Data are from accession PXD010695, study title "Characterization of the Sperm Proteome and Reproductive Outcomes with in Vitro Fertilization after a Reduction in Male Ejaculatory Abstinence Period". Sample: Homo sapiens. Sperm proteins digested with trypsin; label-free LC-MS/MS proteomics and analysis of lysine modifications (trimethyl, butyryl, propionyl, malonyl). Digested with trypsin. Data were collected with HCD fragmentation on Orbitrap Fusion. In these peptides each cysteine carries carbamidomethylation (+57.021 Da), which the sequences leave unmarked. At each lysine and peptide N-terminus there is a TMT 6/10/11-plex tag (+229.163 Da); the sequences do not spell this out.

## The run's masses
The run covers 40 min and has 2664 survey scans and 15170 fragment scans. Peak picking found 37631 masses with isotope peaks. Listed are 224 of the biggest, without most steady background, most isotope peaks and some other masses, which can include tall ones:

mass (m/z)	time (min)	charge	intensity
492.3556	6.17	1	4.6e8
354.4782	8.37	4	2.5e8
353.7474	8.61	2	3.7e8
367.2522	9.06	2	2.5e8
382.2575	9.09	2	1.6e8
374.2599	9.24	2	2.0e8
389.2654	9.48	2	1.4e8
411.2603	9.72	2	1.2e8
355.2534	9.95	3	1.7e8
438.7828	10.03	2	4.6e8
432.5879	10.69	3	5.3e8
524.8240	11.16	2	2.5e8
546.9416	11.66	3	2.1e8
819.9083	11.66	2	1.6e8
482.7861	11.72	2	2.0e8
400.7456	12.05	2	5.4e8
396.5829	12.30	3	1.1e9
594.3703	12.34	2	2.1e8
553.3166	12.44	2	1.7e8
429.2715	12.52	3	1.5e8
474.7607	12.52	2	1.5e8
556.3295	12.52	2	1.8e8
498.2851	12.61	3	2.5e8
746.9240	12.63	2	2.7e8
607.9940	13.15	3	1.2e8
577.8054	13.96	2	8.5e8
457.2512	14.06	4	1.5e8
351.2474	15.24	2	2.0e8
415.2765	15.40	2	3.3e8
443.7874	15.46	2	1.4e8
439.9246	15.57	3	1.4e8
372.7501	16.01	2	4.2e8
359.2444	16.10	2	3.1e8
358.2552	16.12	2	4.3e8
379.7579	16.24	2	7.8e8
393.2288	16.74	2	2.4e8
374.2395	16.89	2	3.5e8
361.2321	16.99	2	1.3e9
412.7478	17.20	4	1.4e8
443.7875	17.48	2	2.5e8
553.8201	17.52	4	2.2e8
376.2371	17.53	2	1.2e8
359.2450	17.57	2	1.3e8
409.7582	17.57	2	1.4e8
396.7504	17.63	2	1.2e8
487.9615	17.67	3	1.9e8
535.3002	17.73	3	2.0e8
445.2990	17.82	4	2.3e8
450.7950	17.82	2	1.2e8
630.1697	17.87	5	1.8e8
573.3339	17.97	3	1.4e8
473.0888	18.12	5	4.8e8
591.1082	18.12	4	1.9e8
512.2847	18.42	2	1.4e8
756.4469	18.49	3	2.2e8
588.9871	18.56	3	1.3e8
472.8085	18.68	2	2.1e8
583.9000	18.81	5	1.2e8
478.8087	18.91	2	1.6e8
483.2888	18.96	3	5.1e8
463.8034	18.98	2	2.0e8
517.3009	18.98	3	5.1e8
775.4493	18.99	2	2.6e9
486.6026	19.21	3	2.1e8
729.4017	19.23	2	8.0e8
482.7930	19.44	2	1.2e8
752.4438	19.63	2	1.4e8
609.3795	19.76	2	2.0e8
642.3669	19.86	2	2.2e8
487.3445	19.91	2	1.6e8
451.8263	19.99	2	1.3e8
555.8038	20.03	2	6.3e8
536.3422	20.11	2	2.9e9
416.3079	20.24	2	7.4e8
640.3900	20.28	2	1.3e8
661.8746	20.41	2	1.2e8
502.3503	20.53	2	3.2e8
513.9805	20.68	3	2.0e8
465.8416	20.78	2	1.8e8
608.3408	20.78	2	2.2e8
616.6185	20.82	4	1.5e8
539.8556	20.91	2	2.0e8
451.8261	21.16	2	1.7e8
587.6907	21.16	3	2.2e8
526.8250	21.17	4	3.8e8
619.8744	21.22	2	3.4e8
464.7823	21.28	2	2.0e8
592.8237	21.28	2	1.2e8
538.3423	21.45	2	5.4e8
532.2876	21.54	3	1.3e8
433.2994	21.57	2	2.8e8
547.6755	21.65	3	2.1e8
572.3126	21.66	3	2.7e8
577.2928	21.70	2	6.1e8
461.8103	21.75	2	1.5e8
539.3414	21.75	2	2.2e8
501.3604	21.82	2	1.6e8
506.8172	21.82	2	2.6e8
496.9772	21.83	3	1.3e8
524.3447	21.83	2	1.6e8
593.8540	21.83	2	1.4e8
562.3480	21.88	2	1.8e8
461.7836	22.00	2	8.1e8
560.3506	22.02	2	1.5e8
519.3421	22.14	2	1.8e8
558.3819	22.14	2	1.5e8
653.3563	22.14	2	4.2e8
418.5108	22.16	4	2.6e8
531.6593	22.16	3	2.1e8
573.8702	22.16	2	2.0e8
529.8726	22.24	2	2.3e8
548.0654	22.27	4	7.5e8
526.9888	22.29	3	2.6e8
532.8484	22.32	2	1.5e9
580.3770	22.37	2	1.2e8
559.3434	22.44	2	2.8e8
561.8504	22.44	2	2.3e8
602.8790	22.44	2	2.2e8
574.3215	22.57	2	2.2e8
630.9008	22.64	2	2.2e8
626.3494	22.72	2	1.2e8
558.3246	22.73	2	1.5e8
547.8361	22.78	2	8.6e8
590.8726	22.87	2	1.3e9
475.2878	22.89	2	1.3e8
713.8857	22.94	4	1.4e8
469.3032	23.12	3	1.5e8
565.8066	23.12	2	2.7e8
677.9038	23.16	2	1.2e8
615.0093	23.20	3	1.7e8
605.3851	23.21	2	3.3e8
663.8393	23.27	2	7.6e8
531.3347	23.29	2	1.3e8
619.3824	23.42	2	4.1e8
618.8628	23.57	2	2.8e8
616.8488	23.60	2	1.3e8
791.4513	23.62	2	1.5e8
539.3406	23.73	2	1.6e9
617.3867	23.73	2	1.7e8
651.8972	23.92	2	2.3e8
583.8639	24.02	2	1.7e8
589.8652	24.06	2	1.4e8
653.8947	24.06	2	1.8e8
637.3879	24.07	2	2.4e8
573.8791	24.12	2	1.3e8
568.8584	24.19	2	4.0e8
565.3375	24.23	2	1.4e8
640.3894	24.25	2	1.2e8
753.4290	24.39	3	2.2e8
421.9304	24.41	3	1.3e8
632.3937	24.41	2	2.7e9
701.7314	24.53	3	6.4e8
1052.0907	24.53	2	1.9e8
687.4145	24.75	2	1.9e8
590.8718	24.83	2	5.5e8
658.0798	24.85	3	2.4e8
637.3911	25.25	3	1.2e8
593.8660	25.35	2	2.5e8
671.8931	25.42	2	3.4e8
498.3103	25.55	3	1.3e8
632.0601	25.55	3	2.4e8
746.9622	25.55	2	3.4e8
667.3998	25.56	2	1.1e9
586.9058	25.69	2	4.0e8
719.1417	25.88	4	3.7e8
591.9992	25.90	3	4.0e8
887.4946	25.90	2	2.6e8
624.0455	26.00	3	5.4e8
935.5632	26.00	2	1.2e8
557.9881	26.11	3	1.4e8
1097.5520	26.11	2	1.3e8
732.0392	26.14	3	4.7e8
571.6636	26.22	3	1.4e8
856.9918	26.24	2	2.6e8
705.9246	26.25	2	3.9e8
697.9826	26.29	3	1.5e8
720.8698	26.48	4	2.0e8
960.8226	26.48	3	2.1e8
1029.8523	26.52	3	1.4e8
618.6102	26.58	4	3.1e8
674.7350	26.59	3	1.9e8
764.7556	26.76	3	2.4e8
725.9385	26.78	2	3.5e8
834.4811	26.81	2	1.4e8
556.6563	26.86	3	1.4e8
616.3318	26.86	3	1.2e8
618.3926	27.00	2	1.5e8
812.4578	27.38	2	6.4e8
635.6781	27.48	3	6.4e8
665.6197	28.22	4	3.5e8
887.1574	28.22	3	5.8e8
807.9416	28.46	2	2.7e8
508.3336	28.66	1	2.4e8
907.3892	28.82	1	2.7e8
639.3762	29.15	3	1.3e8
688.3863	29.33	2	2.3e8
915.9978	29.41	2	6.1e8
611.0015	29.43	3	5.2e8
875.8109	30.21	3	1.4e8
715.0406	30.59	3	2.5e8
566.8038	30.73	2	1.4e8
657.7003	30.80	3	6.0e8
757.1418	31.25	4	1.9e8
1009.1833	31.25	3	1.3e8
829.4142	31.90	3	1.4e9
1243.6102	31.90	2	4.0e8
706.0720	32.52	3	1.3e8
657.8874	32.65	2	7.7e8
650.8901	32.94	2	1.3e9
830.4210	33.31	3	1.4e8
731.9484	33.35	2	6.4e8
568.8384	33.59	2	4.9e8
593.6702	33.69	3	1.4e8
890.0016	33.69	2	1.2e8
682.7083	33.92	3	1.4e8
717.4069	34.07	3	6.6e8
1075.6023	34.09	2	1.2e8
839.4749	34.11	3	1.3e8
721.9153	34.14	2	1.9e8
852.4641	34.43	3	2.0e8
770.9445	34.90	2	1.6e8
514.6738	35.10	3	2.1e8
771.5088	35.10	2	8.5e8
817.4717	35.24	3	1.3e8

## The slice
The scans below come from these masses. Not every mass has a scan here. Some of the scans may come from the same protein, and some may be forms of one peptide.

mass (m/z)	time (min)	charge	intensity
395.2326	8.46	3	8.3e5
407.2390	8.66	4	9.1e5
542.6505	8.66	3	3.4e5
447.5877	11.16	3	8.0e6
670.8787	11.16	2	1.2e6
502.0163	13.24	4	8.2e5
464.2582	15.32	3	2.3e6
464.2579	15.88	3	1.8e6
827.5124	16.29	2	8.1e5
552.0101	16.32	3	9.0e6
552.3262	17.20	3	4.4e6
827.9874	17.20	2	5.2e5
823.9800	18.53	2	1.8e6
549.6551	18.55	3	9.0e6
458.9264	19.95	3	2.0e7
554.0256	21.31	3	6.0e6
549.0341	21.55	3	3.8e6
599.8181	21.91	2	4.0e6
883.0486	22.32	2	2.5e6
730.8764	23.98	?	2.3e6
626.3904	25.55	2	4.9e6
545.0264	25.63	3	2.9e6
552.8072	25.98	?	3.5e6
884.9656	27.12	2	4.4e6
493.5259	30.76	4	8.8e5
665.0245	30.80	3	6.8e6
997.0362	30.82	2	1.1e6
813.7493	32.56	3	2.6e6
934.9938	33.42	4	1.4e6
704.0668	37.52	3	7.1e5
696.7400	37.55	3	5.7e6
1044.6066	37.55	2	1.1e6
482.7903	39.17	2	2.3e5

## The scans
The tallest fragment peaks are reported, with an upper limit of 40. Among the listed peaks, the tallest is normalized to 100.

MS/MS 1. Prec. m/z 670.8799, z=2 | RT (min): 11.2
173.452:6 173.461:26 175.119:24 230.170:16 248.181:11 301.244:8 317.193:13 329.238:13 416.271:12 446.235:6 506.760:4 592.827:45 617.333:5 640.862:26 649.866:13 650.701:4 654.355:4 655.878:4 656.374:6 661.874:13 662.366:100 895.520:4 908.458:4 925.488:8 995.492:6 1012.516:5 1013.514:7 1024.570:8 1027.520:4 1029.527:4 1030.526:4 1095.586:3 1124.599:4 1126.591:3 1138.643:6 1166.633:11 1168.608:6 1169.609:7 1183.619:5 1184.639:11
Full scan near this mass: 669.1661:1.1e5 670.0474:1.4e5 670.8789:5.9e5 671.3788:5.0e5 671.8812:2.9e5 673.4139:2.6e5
Proposed sequence: VSPPREEAAR (99%)
Assigned peaks: {"y1": 175.119, "tag ion": 230.170, "a1": 301.244, "y3": 317.193, "b1": 329.238, "b2": 416.271, "y4": 446.235, "y9^2": 506.760, "precursor-18^2": 661.874, "precursor-17^2": 662.366, "b6": 895.520, "y8-17": 908.458, "y8": 925.488, "y9-17": 995.492, "y9": 1012.516, "y9 M+1": 1013.514, "b7": 1024.570, "a9": 1138.643, "b9": 1166.633}

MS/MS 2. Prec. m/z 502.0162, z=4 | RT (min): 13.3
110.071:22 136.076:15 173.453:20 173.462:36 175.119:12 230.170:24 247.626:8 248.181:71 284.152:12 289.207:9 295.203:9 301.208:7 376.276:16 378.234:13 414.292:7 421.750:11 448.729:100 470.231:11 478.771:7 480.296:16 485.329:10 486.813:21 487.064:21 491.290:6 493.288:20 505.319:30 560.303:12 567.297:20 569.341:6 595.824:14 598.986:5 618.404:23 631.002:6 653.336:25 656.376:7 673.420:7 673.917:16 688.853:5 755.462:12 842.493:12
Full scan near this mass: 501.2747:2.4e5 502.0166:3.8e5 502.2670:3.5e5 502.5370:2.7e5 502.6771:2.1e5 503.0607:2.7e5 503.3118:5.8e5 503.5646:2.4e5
Proposed sequence: NPSTADAYNSHLKE (99%)
Assigned peaks: {"imm(H)": 110.071, "imm(Y)": 136.076, "tag ion": 230.170, "y4^2": 378.234, "y5^2": 421.750, "y6^2": 478.771, "y2": 505.319, "y7^2": 560.303, "y8^2": 595.824, "y3": 618.404, "y9^2": 653.336, "y10^2": 688.853, "y4": 755.462, "y5": 842.493}

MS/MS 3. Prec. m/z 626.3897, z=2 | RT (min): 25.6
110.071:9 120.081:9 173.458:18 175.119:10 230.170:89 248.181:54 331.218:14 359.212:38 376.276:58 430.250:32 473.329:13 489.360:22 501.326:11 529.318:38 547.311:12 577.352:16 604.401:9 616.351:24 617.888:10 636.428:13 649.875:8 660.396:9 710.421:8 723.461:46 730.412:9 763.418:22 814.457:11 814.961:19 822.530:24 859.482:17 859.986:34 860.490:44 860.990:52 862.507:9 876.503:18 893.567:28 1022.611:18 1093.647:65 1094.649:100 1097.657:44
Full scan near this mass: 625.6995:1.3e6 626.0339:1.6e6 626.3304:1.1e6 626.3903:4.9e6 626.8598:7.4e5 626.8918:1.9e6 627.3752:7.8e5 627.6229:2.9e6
Proposed sequence: EAVSFLK (99%)
Assigned peaks: {"imm(F)": 120.081, "tag ion": 230.170, "a1": 331.218, "b1": 359.212, "y1": 376.276, "b2": 430.250, "y2": 489.360, "a3": 501.326, "b3": 529.318, "b4": 616.351, "y3": 636.428, "y4": 723.461, "b5": 763.418, "y5": 822.530, "b6": 876.503, "y6": 893.567}

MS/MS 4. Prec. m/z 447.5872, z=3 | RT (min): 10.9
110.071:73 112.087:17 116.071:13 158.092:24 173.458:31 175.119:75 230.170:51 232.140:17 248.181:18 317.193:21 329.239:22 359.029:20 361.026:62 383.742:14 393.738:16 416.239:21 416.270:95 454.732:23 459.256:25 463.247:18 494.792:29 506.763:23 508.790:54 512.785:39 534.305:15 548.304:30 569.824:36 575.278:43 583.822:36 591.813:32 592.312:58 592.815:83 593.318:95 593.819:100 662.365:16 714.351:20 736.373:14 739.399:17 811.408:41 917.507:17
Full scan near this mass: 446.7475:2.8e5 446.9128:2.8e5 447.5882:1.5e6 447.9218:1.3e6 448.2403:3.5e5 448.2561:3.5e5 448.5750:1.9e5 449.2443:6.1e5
The same neutral mass as scan 1, in a different charge state and at about the same time. Shared peaks include scan 1's b1, b2, y1, y3 and y9^2.
Proposed sequence: VSPPREEAAR (99%)
Assigned peaks: {"imm(R-17)": 112.087, "y1-17": 158.092, "y1": 175.119, "tag ion": 230.170, "y3": 317.193, "b1": 329.239, "b5^2": 383.742, "b2": 416.270, "y8-17^2": 454.732, "y8^2": 463.247, "y9^2": 506.763, "b7^2": 512.785, "b8^2": 548.304, "y5": 575.278, "b9^2": 583.822, "y6-17": 714.351, "y7-17": 811.408}

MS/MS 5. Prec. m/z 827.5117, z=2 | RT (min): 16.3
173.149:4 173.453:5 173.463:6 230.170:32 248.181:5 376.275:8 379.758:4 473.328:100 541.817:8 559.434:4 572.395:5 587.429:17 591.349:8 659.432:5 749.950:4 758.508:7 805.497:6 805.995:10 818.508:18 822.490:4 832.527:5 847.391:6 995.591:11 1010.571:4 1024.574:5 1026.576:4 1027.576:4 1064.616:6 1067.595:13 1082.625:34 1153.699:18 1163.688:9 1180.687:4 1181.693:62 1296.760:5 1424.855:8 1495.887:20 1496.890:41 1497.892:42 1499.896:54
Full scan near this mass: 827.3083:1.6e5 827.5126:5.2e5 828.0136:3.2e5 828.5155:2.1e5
Proposed sequence: KGSTYSVPK (99%)
Assigned peaks: {"tag ion": 230.170, "y1": 376.275, "y2": 473.328, "b6^2": 541.817, "a1": 559.434, "y3": 572.395, "b1": 587.429, "b7^2": 591.349, "y4": 659.432, "precursor-18^2": 818.508, "y5": 822.490, "b4": 832.527, "b5": 995.591, "y7": 1010.571, "b6-18": 1064.616, "y8": 1067.595, "b6": 1082.625, "a7": 1153.699, "b7-18": 1163.688, "b7": 1181.693}

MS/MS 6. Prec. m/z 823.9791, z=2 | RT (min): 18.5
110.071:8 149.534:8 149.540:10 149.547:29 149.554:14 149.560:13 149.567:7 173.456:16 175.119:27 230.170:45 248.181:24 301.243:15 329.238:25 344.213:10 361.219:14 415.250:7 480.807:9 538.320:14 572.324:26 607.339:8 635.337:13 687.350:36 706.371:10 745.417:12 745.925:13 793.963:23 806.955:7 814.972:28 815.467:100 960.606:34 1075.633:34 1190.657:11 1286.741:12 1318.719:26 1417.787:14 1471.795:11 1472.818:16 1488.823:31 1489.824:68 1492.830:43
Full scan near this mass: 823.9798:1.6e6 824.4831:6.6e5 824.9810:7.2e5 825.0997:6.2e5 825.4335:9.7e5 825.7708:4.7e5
Proposed sequence: VQDDIKESVR (99%)
Assigned peaks: {"y1": 175.119, "tag ion": 230.170, "a1": 301.243, "b1": 329.238, "y3": 361.219, "y6^2": 480.807, "y7^2": 538.320, "b3": 572.324, "b4": 687.350, "precursor-18^2": 814.972, "precursor-17^2": 815.467, "y6": 960.606, "y7": 1075.633, "y8": 1190.657, "b7": 1286.741, "y9": 1318.719}

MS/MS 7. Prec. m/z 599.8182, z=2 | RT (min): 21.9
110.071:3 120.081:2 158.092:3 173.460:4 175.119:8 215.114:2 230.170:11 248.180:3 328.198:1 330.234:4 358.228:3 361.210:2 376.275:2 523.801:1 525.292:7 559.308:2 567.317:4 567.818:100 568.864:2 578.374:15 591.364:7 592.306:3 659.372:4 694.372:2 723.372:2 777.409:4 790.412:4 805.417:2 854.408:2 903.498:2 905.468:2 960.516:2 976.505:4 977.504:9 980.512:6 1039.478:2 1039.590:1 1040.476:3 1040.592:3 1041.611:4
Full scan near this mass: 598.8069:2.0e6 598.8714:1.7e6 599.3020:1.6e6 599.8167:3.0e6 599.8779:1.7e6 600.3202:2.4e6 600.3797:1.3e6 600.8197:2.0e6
Proposed sequence: QM[Oxidation]AFMLGR (90%)
Assigned peaks: {"imm(F)": 120.081, "y1-17": 158.092, "y1": 175.119, "y2-17": 215.114, "tag ion": 230.170, "y3-17": 328.198, "a1": 330.234, "b1": 358.228, "precursor-64^2": 567.818, "b4-64": 659.372, "y6": 694.372, "b4": 723.372, "y7-64": 777.409, "b5-64": 790.412, "b5": 854.408, "b6-64": 903.498, "b7-64": 960.516}

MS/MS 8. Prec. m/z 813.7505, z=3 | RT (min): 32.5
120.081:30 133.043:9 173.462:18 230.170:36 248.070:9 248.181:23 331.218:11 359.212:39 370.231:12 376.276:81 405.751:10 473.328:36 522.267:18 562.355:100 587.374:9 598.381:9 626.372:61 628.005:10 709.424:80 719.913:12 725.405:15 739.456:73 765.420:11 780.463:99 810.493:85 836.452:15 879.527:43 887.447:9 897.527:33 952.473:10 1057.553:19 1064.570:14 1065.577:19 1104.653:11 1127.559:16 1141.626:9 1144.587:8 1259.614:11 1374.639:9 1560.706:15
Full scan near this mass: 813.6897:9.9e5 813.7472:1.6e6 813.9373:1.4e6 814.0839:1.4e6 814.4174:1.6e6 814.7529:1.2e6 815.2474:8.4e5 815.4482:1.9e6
Proposed sequence: EPGLLASCSDDGEVAFWK (99%)
Assigned peaks: {"imm(F)": 120.081, "imm(C(cam))": 133.043, "tag ion": 230.170, "int. SC": 248.070, "a1": 331.218, "b1": 359.212, "y1": 376.276, "y2": 562.355, "b4": 626.372, "y3": 709.424, "b5": 739.456, "y4": 780.463, "b6": 810.493, "y5": 879.527, "b7": 897.527, "b8": 1057.553, "b9": 1144.587, "b10": 1259.614, "b11": 1374.639, "b13": 1560.706}

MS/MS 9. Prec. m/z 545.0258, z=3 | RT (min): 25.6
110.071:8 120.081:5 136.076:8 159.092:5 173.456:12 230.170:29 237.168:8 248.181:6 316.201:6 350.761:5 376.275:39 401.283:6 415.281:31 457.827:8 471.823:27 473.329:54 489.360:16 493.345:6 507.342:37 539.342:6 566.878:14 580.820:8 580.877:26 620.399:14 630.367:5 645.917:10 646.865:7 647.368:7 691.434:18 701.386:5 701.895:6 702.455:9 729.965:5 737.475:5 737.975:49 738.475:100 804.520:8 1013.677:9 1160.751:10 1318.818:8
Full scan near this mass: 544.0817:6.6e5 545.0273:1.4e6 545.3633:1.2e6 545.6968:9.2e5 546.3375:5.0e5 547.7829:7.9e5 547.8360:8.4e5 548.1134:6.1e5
Proposed sequence: LKEIAFPK (99%)
Assigned peaks: {"imm(F)": 120.081, "tag ion": 230.170, "y2^2": 237.168, "b2^2": 350.761, "y1": 376.275, "b3^2": 415.281, "b4^2": 471.823, "y2": 473.329, "b5^2": 507.342, "b6^2": 580.877, "y3": 620.399, "y7^2": 645.917, "y4": 691.434, "y5": 804.520, "b5": 1013.677, "b6": 1160.751}

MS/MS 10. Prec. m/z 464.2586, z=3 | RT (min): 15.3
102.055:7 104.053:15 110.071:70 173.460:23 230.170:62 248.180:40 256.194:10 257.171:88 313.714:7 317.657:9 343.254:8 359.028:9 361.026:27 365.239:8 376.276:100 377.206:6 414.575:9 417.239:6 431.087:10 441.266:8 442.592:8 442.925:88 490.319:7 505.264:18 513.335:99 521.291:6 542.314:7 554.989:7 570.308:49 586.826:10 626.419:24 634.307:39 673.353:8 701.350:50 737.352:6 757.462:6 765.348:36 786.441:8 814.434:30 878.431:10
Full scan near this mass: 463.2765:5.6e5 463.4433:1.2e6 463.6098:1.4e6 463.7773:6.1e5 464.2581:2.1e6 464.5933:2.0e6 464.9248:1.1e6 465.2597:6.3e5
Proposed sequence: M[Oxidation]QEMLHK (99%)
Assigned peaks: {"imm(E)": 102.055, "imm(M)": 104.053, "imm(H)": 110.071, "tag ion": 230.170, "y2^2": 257.171, "y3^2": 313.714, "y1": 376.276, "b1": 377.206, "b2-64": 441.266, "precursor-64^3": 442.925, "b2": 505.264, "y2": 513.335, "b3-64": 570.308, "y3": 626.419, "b3": 634.307, "b4-64": 701.350, "a4": 737.352, "y4": 757.462, "b4": 765.348, "b5-64": 814.434, "b5": 878.431}

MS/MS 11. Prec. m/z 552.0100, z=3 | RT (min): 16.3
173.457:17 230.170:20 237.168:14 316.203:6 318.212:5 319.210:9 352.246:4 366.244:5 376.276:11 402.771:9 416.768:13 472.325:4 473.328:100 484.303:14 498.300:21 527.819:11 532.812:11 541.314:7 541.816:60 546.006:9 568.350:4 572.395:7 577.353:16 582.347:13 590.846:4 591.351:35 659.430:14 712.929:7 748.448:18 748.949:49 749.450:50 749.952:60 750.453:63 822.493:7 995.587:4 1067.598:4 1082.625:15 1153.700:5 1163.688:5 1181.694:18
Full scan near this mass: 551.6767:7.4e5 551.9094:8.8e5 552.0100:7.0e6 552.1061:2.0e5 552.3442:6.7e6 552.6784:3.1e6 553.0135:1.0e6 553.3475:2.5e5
Same neutral mass as scan 5, in a different charge state and at about the same time. Recurring here: scan 5's b7, b7^2, y1, y2, y3, y4, y5 and y8.
Proposed sequence: KGSTYSVPK (99%)
Assigned peaks: {"tag ion": 230.170, "y2^2": 237.168, "b3^2": 366.244, "y1": 376.276, "b4^2": 416.768, "y2": 473.328, "b5^2": 498.300, "b6-18^2": 532.812, "b6^2": 541.816, "precursor-18^3": 546.006, "y3": 572.395, "b7-18^2": 582.347, "b7^2": 591.351, "y4": 659.430, "y5": 822.493, "b5": 995.587, "y8": 1067.598, "b6": 1082.625, "a7": 1153.700, "b7-18": 1163.688, "b7": 1181.694}

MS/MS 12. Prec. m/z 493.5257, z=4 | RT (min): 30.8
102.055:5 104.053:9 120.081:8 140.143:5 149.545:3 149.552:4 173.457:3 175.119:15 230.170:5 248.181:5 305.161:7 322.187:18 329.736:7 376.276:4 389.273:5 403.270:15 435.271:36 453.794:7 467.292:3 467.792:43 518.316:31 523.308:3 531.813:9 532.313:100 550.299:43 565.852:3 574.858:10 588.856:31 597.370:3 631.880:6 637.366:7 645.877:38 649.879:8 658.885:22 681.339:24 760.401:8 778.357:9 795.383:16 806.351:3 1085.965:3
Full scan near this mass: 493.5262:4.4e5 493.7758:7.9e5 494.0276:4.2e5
Proposed sequence: AKFEELNMDLFR (99%)
Assigned peaks: {"imm(E)": 102.055, "imm(M)": 104.053, "imm(F)": 120.081, "y1": 175.119, "tag ion": 230.170, "y2-17": 305.161, "y2": 322.187, "b2^2": 329.736, "b3^2": 403.270, "y3": 435.271, "b4^2": 467.792, "b5-18^2": 523.308, "b5^2": 532.313, "y4": 550.299, "b6^2": 588.856, "b7-17^2": 637.366, "b7^2": 645.877, "y5": 681.339, "b9-17^2": 760.401, "y6-17": 778.357, "y6": 795.383}

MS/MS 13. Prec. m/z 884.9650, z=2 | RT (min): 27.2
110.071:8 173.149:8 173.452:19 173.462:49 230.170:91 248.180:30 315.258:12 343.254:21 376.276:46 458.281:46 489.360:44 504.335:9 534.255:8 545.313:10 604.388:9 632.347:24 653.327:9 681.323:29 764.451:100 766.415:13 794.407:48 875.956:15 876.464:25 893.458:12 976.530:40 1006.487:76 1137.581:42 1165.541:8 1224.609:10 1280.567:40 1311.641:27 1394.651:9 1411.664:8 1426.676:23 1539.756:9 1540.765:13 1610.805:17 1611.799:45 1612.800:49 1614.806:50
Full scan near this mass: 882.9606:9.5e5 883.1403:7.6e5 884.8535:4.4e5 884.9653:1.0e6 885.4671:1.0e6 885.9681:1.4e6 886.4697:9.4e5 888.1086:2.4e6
Proposed sequence: IDSSPFCEDLK (99%)
Assigned peaks: {"tag ion": 230.170, "a1": 315.258, "b1": 343.254, "y1": 376.276, "b2": 458.281, "y2": 489.360, "b3": 545.313, "y3": 604.388, "b4": 632.347, "precursor-18^2": 875.956, "b6": 876.464, "y5": 893.458, "y7": 1137.581, "b8": 1165.541, "y8": 1224.609, "b9": 1280.567, "y9": 1311.641, "y10": 1426.676}

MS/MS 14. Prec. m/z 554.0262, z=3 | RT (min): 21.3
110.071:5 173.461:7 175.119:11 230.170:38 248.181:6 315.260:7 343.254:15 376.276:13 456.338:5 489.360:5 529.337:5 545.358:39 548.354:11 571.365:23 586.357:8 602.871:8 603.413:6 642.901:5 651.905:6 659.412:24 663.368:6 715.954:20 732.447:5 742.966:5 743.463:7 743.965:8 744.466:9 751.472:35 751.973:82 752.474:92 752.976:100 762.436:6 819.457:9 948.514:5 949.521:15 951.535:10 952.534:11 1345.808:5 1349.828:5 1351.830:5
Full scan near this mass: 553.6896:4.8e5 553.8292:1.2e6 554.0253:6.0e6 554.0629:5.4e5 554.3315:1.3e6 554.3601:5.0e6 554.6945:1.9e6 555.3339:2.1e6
Proposed sequence: IIDKENLK (99%)
Assigned peaks: {"tag ion": 230.170, "a1": 315.260, "b1": 343.254, "y1": 376.276, "b2": 456.338, "y2": 489.360, "b5^2": 529.337, "y5^2": 545.358, "precursor-17^3": 548.354, "b3": 571.365, "b6^2": 586.357, "y6^2": 602.871, "b7^2": 642.901, "y7^2": 659.412, "y4": 732.447}

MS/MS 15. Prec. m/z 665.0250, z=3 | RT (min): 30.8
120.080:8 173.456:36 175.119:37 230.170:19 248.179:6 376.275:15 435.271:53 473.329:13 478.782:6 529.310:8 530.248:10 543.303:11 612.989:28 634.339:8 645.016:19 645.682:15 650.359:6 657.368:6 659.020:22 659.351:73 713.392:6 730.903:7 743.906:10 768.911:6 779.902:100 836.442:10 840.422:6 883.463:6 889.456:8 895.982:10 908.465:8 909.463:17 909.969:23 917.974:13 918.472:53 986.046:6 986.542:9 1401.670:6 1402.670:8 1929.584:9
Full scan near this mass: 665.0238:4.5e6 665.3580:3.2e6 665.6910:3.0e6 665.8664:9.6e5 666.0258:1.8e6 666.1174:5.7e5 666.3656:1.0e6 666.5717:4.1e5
Proposed sequence: AKFEELNMDLFR + a sodium ion in place of a proton (+21.982 Da) (site open) (35%)
Assigned peaks: {"imm(F)": 120.080, "y1": 175.119, "tag ion": 230.170, "y3": 435.271, "y8^2": 530.248, "b5^2": 543.303, "precursor-18^3": 659.020, "precursor-17^3": 659.351, "b9^2": 779.902, "b10^2": 836.442, "y7": 908.465, "b11^2": 909.969}

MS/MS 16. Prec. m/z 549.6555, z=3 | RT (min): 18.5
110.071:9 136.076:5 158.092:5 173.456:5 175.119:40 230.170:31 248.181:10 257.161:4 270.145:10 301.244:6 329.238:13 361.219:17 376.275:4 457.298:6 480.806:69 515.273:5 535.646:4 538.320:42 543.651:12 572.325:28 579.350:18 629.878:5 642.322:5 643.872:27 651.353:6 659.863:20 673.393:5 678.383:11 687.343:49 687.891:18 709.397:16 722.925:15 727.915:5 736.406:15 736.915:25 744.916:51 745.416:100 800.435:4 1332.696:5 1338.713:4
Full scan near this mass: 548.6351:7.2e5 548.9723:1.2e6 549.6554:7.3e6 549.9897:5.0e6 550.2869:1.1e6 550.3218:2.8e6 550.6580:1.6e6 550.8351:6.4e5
The same neutral mass as scan 6, in a different charge state and at about the same time. Shared peaks include that scan's b1, b3, y1, y3, y6^2 and y7^2.
Proposed sequence: VQDDIKESVR (99%)
Assigned peaks: {"y1-17": 158.092, "y1": 175.119, "tag ion": 230.170, "y2-17": 257.161, "a1": 301.244, "b1": 329.238, "y3": 361.219, "b2": 457.298, "y6^2": 480.806, "y7^2": 538.320, "precursor-18^3": 543.651, "b3": 572.325, "b6^2": 579.350, "b7^2": 643.872, "y9-17^2": 651.353, "y9^2": 659.863, "b8-18^2": 678.383, "b9-18^2": 727.915, "b9^2": 736.915, "b5": 800.435}

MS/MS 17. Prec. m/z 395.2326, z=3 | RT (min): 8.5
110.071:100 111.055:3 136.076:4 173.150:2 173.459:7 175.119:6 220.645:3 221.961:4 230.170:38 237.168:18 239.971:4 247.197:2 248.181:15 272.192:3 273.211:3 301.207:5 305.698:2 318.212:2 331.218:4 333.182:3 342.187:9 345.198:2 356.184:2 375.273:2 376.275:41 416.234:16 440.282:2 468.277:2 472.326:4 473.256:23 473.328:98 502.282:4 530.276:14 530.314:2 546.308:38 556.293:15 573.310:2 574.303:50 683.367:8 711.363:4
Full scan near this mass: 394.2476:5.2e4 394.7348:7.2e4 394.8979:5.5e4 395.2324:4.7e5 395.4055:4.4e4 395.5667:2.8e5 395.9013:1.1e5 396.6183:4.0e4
Proposed sequence: AN[Deamidated]GTHPK (99%)
Assigned peaks: {"imm(H)": 110.071, "tag ion": 230.170, "y2^2": 237.168, "a1": 273.211, "b1": 301.207, "y3^2": 305.698, "b5^2": 356.184, "y1": 376.275, "b2": 416.234, "b3": 473.256, "y2": 473.328, "a4": 546.308, "b4-18": 556.293, "b4": 574.303, "a5": 683.367, "b5": 711.363}

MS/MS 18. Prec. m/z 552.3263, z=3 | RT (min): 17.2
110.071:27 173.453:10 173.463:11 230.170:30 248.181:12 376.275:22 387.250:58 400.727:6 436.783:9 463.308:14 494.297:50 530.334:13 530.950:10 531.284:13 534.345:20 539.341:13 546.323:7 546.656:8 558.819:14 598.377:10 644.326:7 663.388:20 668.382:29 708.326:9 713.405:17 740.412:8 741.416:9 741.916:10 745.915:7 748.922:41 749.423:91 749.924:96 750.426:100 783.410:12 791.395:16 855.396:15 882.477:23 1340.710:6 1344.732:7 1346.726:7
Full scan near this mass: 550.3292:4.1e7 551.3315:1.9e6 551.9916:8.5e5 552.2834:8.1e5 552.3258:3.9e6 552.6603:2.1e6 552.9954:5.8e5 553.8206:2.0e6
Proposed sequence: AKDVDEYK (99%)
Assigned peaks: {"tag ion": 230.170, "y1": 376.275, "b3^2": 387.250, "b4^2": 436.783, "b5^2": 494.297, "y2": 539.341, "precursor-18^3": 546.323, "precursor-17^3": 546.656, "b6^2": 558.819, "y3": 668.382, "y4": 783.410, "y5": 882.477}

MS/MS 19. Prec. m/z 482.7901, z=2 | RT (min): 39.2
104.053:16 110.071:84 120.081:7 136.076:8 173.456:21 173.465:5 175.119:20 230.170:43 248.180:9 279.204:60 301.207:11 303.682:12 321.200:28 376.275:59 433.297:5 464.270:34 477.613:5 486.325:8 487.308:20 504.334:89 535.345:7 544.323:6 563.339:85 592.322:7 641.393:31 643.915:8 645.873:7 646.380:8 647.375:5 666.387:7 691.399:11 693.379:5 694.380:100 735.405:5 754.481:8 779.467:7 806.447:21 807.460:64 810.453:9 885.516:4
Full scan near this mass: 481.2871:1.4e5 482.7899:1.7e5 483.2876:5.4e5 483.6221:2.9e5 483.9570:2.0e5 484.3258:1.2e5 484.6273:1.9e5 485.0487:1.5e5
Proposed sequence: unknown
Part of the spectrum fits: AYVMLHQK [z=3] - y1 376.275, b2 464.270, y2 504.334, b3 563.339, y3 641.393, b4 694.380, y4 754.481, b5 807.460, y5 885.516

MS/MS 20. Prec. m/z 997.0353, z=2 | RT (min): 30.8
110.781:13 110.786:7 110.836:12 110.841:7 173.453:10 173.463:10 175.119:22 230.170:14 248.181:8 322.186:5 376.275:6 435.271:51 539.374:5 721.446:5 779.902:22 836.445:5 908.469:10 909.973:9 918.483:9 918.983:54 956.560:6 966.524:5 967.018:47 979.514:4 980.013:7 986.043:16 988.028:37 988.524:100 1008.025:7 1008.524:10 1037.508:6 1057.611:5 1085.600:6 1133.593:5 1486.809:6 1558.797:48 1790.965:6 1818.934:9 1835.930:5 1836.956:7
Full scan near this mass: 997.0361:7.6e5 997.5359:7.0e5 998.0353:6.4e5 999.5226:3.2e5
Proposed sequence: AKFEELNMDLFR with a sodium ion in place of a proton (+21.982 Da) (unlocalised) (40%)
Assigned peaks: {"y1": 175.119, "tag ion": 230.170, "y2": 322.186, "y3": 435.271, "b9^2": 779.902, "b10^2": 836.445, "y7": 908.469, "b11^2": 909.973, "b4": 956.560, "precursor-18^2": 988.028, "precursor-17^2": 988.524, "y8": 1037.508, "a5": 1057.611, "b5": 1085.600, "b9": 1558.797, "b11": 1818.934}

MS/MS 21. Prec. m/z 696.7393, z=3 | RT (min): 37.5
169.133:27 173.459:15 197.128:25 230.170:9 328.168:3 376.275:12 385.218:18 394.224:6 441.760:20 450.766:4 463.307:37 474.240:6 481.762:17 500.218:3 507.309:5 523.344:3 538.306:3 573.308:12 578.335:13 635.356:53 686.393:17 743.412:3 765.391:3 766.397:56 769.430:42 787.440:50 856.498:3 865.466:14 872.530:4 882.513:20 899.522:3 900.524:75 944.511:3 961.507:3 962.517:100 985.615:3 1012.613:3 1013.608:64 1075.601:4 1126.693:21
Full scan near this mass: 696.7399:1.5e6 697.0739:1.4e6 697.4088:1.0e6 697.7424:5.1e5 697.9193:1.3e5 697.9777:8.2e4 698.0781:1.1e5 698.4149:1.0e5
Proposed sequence: EDVLTLLLPVMGDSK (99%)
Assigned peaks: {"int. PV-28": 169.133, "int. PV": 197.128, "tag ion": 230.170, "int. PVM": 328.168, "y1": 376.275, "y2": 463.307, "b2": 474.240, "y7^2": 481.762, "int. PVMGD": 500.218, "y8^2": 538.306, "b3": 573.308, "y3": 578.335, "y4": 635.356, "b4": 686.393, "y5": 766.397, "b5-18": 769.430, "b5": 787.440, "y14-18^2": 856.498, "y6": 865.466, "a6": 872.530, "b6-18": 882.513, "b6": 900.524, "y7-18": 944.511, "y7": 962.517, "a7": 985.615, "b7": 1013.608, "y8": 1075.601, "b8": 1126.693}

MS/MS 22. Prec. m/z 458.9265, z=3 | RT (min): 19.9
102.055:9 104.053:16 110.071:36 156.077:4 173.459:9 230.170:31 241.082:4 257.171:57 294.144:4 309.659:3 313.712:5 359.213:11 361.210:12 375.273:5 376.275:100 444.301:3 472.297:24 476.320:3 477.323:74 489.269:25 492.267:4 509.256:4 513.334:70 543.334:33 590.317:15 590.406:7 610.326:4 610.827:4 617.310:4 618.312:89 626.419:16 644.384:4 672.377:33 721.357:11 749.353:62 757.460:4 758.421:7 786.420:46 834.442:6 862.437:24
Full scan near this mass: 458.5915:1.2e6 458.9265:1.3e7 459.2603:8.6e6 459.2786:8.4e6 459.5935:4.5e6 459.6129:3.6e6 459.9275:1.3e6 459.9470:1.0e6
Compared with scan 10, the neutral mass is about 16.00 Da lighter. Recurring here: that scan's y1, y2, y2^2, y3, y3^2 and y4. Shifted by that mass: that scan's b1 to 361.210, b2 to 489.269, b3 to 618.312, b4 to 749.353, b5 to 862.437.
Proposed sequence: MQEMLHK (99%)
Assigned peaks: {"imm(E)": 102.055, "imm(M)": 104.053, "imm(H)": 110.071, "tag ion": 230.170, "y2^2": 257.171, "y3^2": 313.712, "b1": 361.210, "y1": 376.275, "b2": 489.269, "y2": 513.334, "a3": 590.317, "b3": 618.312, "y3": 626.419, "a4": 721.357, "b4": 749.353, "y4": 757.460, "a5": 834.442, "b5": 862.437}

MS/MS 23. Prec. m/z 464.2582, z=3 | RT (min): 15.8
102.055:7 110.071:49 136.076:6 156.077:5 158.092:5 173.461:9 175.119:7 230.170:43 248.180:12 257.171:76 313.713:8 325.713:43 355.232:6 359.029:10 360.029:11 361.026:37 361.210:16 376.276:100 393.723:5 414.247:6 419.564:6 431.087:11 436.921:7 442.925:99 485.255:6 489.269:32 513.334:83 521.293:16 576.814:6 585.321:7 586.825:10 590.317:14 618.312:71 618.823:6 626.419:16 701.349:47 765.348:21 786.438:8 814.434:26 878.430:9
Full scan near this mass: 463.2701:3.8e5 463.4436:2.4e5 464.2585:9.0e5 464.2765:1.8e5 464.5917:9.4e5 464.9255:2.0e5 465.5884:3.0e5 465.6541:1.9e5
Same precursor as scan 10. A modification may sit on another residue here, which would move the fragments between the two sites. Shared peaks include scan 10's b4, b5, y1, y2, y2^2, y3 and y3^2.
Proposed sequence: MQEM[Oxidation]LHK (99%)
Assigned peaks: {"imm(E)": 102.055, "imm(H)": 110.071, "tag ion": 230.170, "y2^2": 257.171, "y3^2": 313.713, "b1": 361.210, "y1": 376.276, "precursor-64^3": 442.925, "b2": 489.269, "y2": 513.334, "a3": 590.317, "b3": 618.312, "y3": 626.419, "b4-64": 701.349, "b4": 765.348, "b5-64": 814.434, "b5": 878.430}

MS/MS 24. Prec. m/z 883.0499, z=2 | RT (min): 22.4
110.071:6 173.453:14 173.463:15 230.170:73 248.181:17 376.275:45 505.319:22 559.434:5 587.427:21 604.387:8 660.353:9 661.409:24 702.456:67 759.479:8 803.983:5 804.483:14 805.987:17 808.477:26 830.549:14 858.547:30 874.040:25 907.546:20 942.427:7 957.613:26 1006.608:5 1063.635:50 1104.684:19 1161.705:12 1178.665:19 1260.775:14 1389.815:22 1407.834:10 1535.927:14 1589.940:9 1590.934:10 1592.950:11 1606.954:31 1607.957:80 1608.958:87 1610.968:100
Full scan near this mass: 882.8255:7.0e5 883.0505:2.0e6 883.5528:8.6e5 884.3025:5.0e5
Proposed sequence: KDGVVFGVEK (99%)
Assigned peaks: {"tag ion": 230.170, "y1": 376.275, "y2": 505.319, "a1": 559.434, "b1": 587.427, "y3": 604.387, "y4": 661.409, "b2": 702.456, "b3": 759.479, "y5": 808.477, "a4": 830.549, "b4": 858.547, "precursor-18^2": 874.040, "y6": 907.546, "b5": 957.613, "y7": 1006.608, "y8": 1063.635, "b6": 1104.684, "b7": 1161.705, "y9": 1178.665, "b8": 1260.775, "b9": 1389.815}

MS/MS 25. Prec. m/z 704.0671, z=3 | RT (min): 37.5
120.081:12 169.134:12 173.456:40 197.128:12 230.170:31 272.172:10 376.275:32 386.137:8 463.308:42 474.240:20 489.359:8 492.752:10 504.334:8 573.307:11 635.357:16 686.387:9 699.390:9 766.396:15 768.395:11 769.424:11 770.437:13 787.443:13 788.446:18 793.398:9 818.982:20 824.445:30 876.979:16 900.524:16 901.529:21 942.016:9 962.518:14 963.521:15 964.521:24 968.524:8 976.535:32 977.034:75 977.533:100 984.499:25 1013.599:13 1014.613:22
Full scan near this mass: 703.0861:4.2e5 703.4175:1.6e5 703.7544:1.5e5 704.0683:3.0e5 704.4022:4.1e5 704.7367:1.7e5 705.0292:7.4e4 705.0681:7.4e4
Proposed sequence: unassigned

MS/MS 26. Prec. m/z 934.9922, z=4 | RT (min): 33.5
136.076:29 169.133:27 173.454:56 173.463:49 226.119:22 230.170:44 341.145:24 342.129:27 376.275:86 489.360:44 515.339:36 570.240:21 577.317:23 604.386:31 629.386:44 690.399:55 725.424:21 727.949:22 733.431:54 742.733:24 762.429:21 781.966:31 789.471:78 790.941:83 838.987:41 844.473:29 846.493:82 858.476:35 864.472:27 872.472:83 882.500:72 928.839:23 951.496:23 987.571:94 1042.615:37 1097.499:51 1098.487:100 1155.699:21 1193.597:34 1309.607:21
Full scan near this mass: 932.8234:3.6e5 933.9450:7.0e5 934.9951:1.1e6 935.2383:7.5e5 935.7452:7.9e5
Proposed sequence: TLQKLDEYLNSPLPDEIDENSMEDIK (90%)
Assigned peaks: {"imm(Y)": 136.076, "tag ion": 230.170, "int. PDE": 342.129, "y1": 376.275, "y2": 489.360, "int. PDEID": 570.240, "y3": 604.386, "b8^2": 725.424, "y4": 733.431, "b9^2": 781.966, "b10^2": 838.987, "y5": 864.472, "b11^2": 882.500, "y6": 951.496, "b13^2": 987.571, "y9": 1309.607}

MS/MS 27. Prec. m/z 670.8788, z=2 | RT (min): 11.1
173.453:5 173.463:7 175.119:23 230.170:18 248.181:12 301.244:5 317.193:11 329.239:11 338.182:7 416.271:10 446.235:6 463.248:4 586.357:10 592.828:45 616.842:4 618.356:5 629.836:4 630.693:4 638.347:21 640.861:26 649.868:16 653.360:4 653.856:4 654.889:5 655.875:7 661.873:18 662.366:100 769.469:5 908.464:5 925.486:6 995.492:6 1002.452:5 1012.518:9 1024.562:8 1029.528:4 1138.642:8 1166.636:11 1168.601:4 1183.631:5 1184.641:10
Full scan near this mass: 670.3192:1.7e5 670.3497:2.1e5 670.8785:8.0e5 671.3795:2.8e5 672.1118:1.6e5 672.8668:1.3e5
Same precursor as scan 1 and at about the same time. Shared peaks include scan 1's b2, b7, b9, y1, y3, y4, y8 and y9.
Proposed sequence: VSPPREEAAR (99%)
Assigned peaks: {"y1": 175.119, "tag ion": 230.170, "a1": 301.244, "y3": 317.193, "b1": 329.239, "b2": 416.271, "y4": 446.235, "y8^2": 463.248, "precursor-18^2": 661.873, "precursor-17^2": 662.366, "y8-17": 908.464, "y8": 925.486, "y9-17": 995.492, "y9": 1012.518, "b7": 1024.562, "a9": 1138.642, "b9": 1166.636}

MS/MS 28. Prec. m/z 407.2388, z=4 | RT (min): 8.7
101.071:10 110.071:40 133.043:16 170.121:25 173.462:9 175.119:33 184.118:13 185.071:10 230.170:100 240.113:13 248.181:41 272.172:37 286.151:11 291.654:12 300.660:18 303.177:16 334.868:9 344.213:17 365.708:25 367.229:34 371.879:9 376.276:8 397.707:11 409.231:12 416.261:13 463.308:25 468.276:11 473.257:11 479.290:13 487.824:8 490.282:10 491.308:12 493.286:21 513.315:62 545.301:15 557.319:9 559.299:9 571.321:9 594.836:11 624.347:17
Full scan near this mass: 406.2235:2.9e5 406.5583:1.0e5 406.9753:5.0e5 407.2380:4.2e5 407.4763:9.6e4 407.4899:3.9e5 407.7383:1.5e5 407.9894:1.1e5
Proposed sequence: HTCKQPIQR (99%)
Assigned peaks: {"imm(Q)": 101.071, "imm(H)": 110.071, "imm(C(cam))": 133.043, "y1": 175.119, "b1^2": 184.118, "tag ion": 230.170, "y2-17": 286.151, "y2": 303.177, "b1": 367.229, "b5^3": 371.879, "y3": 416.261, "b2": 468.276, "y6-17^2": 491.308, "b4^2": 493.286, "y4": 513.315, "b5^2": 557.319, "y7-17^2": 571.321, "y5-17": 624.347}

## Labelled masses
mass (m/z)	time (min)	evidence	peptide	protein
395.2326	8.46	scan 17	AN[Deamidated]GTHPK	PSD3 (or a close relative)
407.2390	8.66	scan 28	HTCKQPIQR	SEPTIN4 (or a close relative)
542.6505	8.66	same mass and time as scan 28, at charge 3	HTCKQPIQR	SEPTIN4 (or a close relative)
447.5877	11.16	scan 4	VSPPREEAAR	SEPTIN4 (or a close relative)
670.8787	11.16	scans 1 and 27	VSPPREEAAR	SEPTIN4 (or a close relative)
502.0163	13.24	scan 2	NPSTADAYNSHLKE	SPATA33
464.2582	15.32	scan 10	M[Oxidation]QEMLHK	SEPTIN4 (or a close relative)
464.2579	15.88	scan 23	MQEM[Oxidation]LHK	SEPTIN4 (or a close relative)
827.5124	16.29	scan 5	KGSTYSVPK	SPATA33
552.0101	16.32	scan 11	KGSTYSVPK	SPATA33
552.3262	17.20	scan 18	AKDVDEYK	PSD3
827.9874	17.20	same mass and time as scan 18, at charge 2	AKDVDEYK	PSD3
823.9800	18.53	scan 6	VQDDIKESVR	ECPAS
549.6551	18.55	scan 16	VQDDIKESVR	ECPAS
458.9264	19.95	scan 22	MQEMLHK	SEPTIN4 (or a close relative)
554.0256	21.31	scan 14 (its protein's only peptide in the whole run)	IIDKENLK	EFCAB5 (rests on one peptide)
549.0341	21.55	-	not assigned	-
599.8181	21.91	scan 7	QM[Oxidation]AFMLGR	PSMD2
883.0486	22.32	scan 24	KDGVVFGVEK	PSMA3
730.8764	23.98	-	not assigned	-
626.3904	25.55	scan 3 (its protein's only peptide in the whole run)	EAVSFLK	PATJ (rests on one peptide)
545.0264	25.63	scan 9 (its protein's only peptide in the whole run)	LKEIAFPK	STAMBP (rests on one peptide)
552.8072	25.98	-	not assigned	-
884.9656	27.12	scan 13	IDSSPFCEDLK	SEPTIN4 (or a close relative)
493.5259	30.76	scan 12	AKFEELNMDLFR	HSPA5
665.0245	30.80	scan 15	AKFEELNMDLFR with a sodium ion in place of a proton (+21.982 Da); the site is not settled (only a guess)	HSPA5, if the peptide is right
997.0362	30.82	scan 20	AKFEELNMDLFR, carrying a sodium ion in place of a proton (+21.982 Da) at an undetermined site (only a guess)	HSPA5, if the peptide is right
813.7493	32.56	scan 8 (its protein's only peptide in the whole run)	EPGLLASCSDDGEVAFWK	CIAO1 (rests on one peptide)
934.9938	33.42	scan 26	TLQKLDEYLNSPLPDEIDENSMEDIK	CLIC4
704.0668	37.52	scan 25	not assigned	-
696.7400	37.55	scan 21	EDVLTLLLPVMGDSK	PSMD2
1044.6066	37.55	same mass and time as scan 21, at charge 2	EDVLTLLLPVMGDSK	PSMD2
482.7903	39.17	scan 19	not assigned	-

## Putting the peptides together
- Scans 1, 4, 10, 13, 22, 23, 27 and 28: 4 peptides of Isoform 7 of Septin-4 (SEPTIN4, O43236-7). These scans cover residues 123-132, 464-474, 506-514 and 981-987 of its 996 residues. Each could also come from a close relative.
- Scans 2, 5 and 11: 2 peptides of Spermatogenesis-associated protein 33 (SPATA33, Q96N06). These scans cover residues 17-25 and 126-139 of its 139 residues.
- Scans 7 and 21: 2 peptides of 26S proteasome non-ATPase regulatory subunit 2 (PSMD2, Q13200). These scans cover residues 293-300 and 495-509 of its 908 residues.
- Scans 17 and 18: 2 peptides of PH and SEC7 domain-containing protein 3 (PSD3, Q9NYI0). These scans cover residues 757-763 and 961-968 of its 1048 residues. 1 of the peptides could also come from a close relative.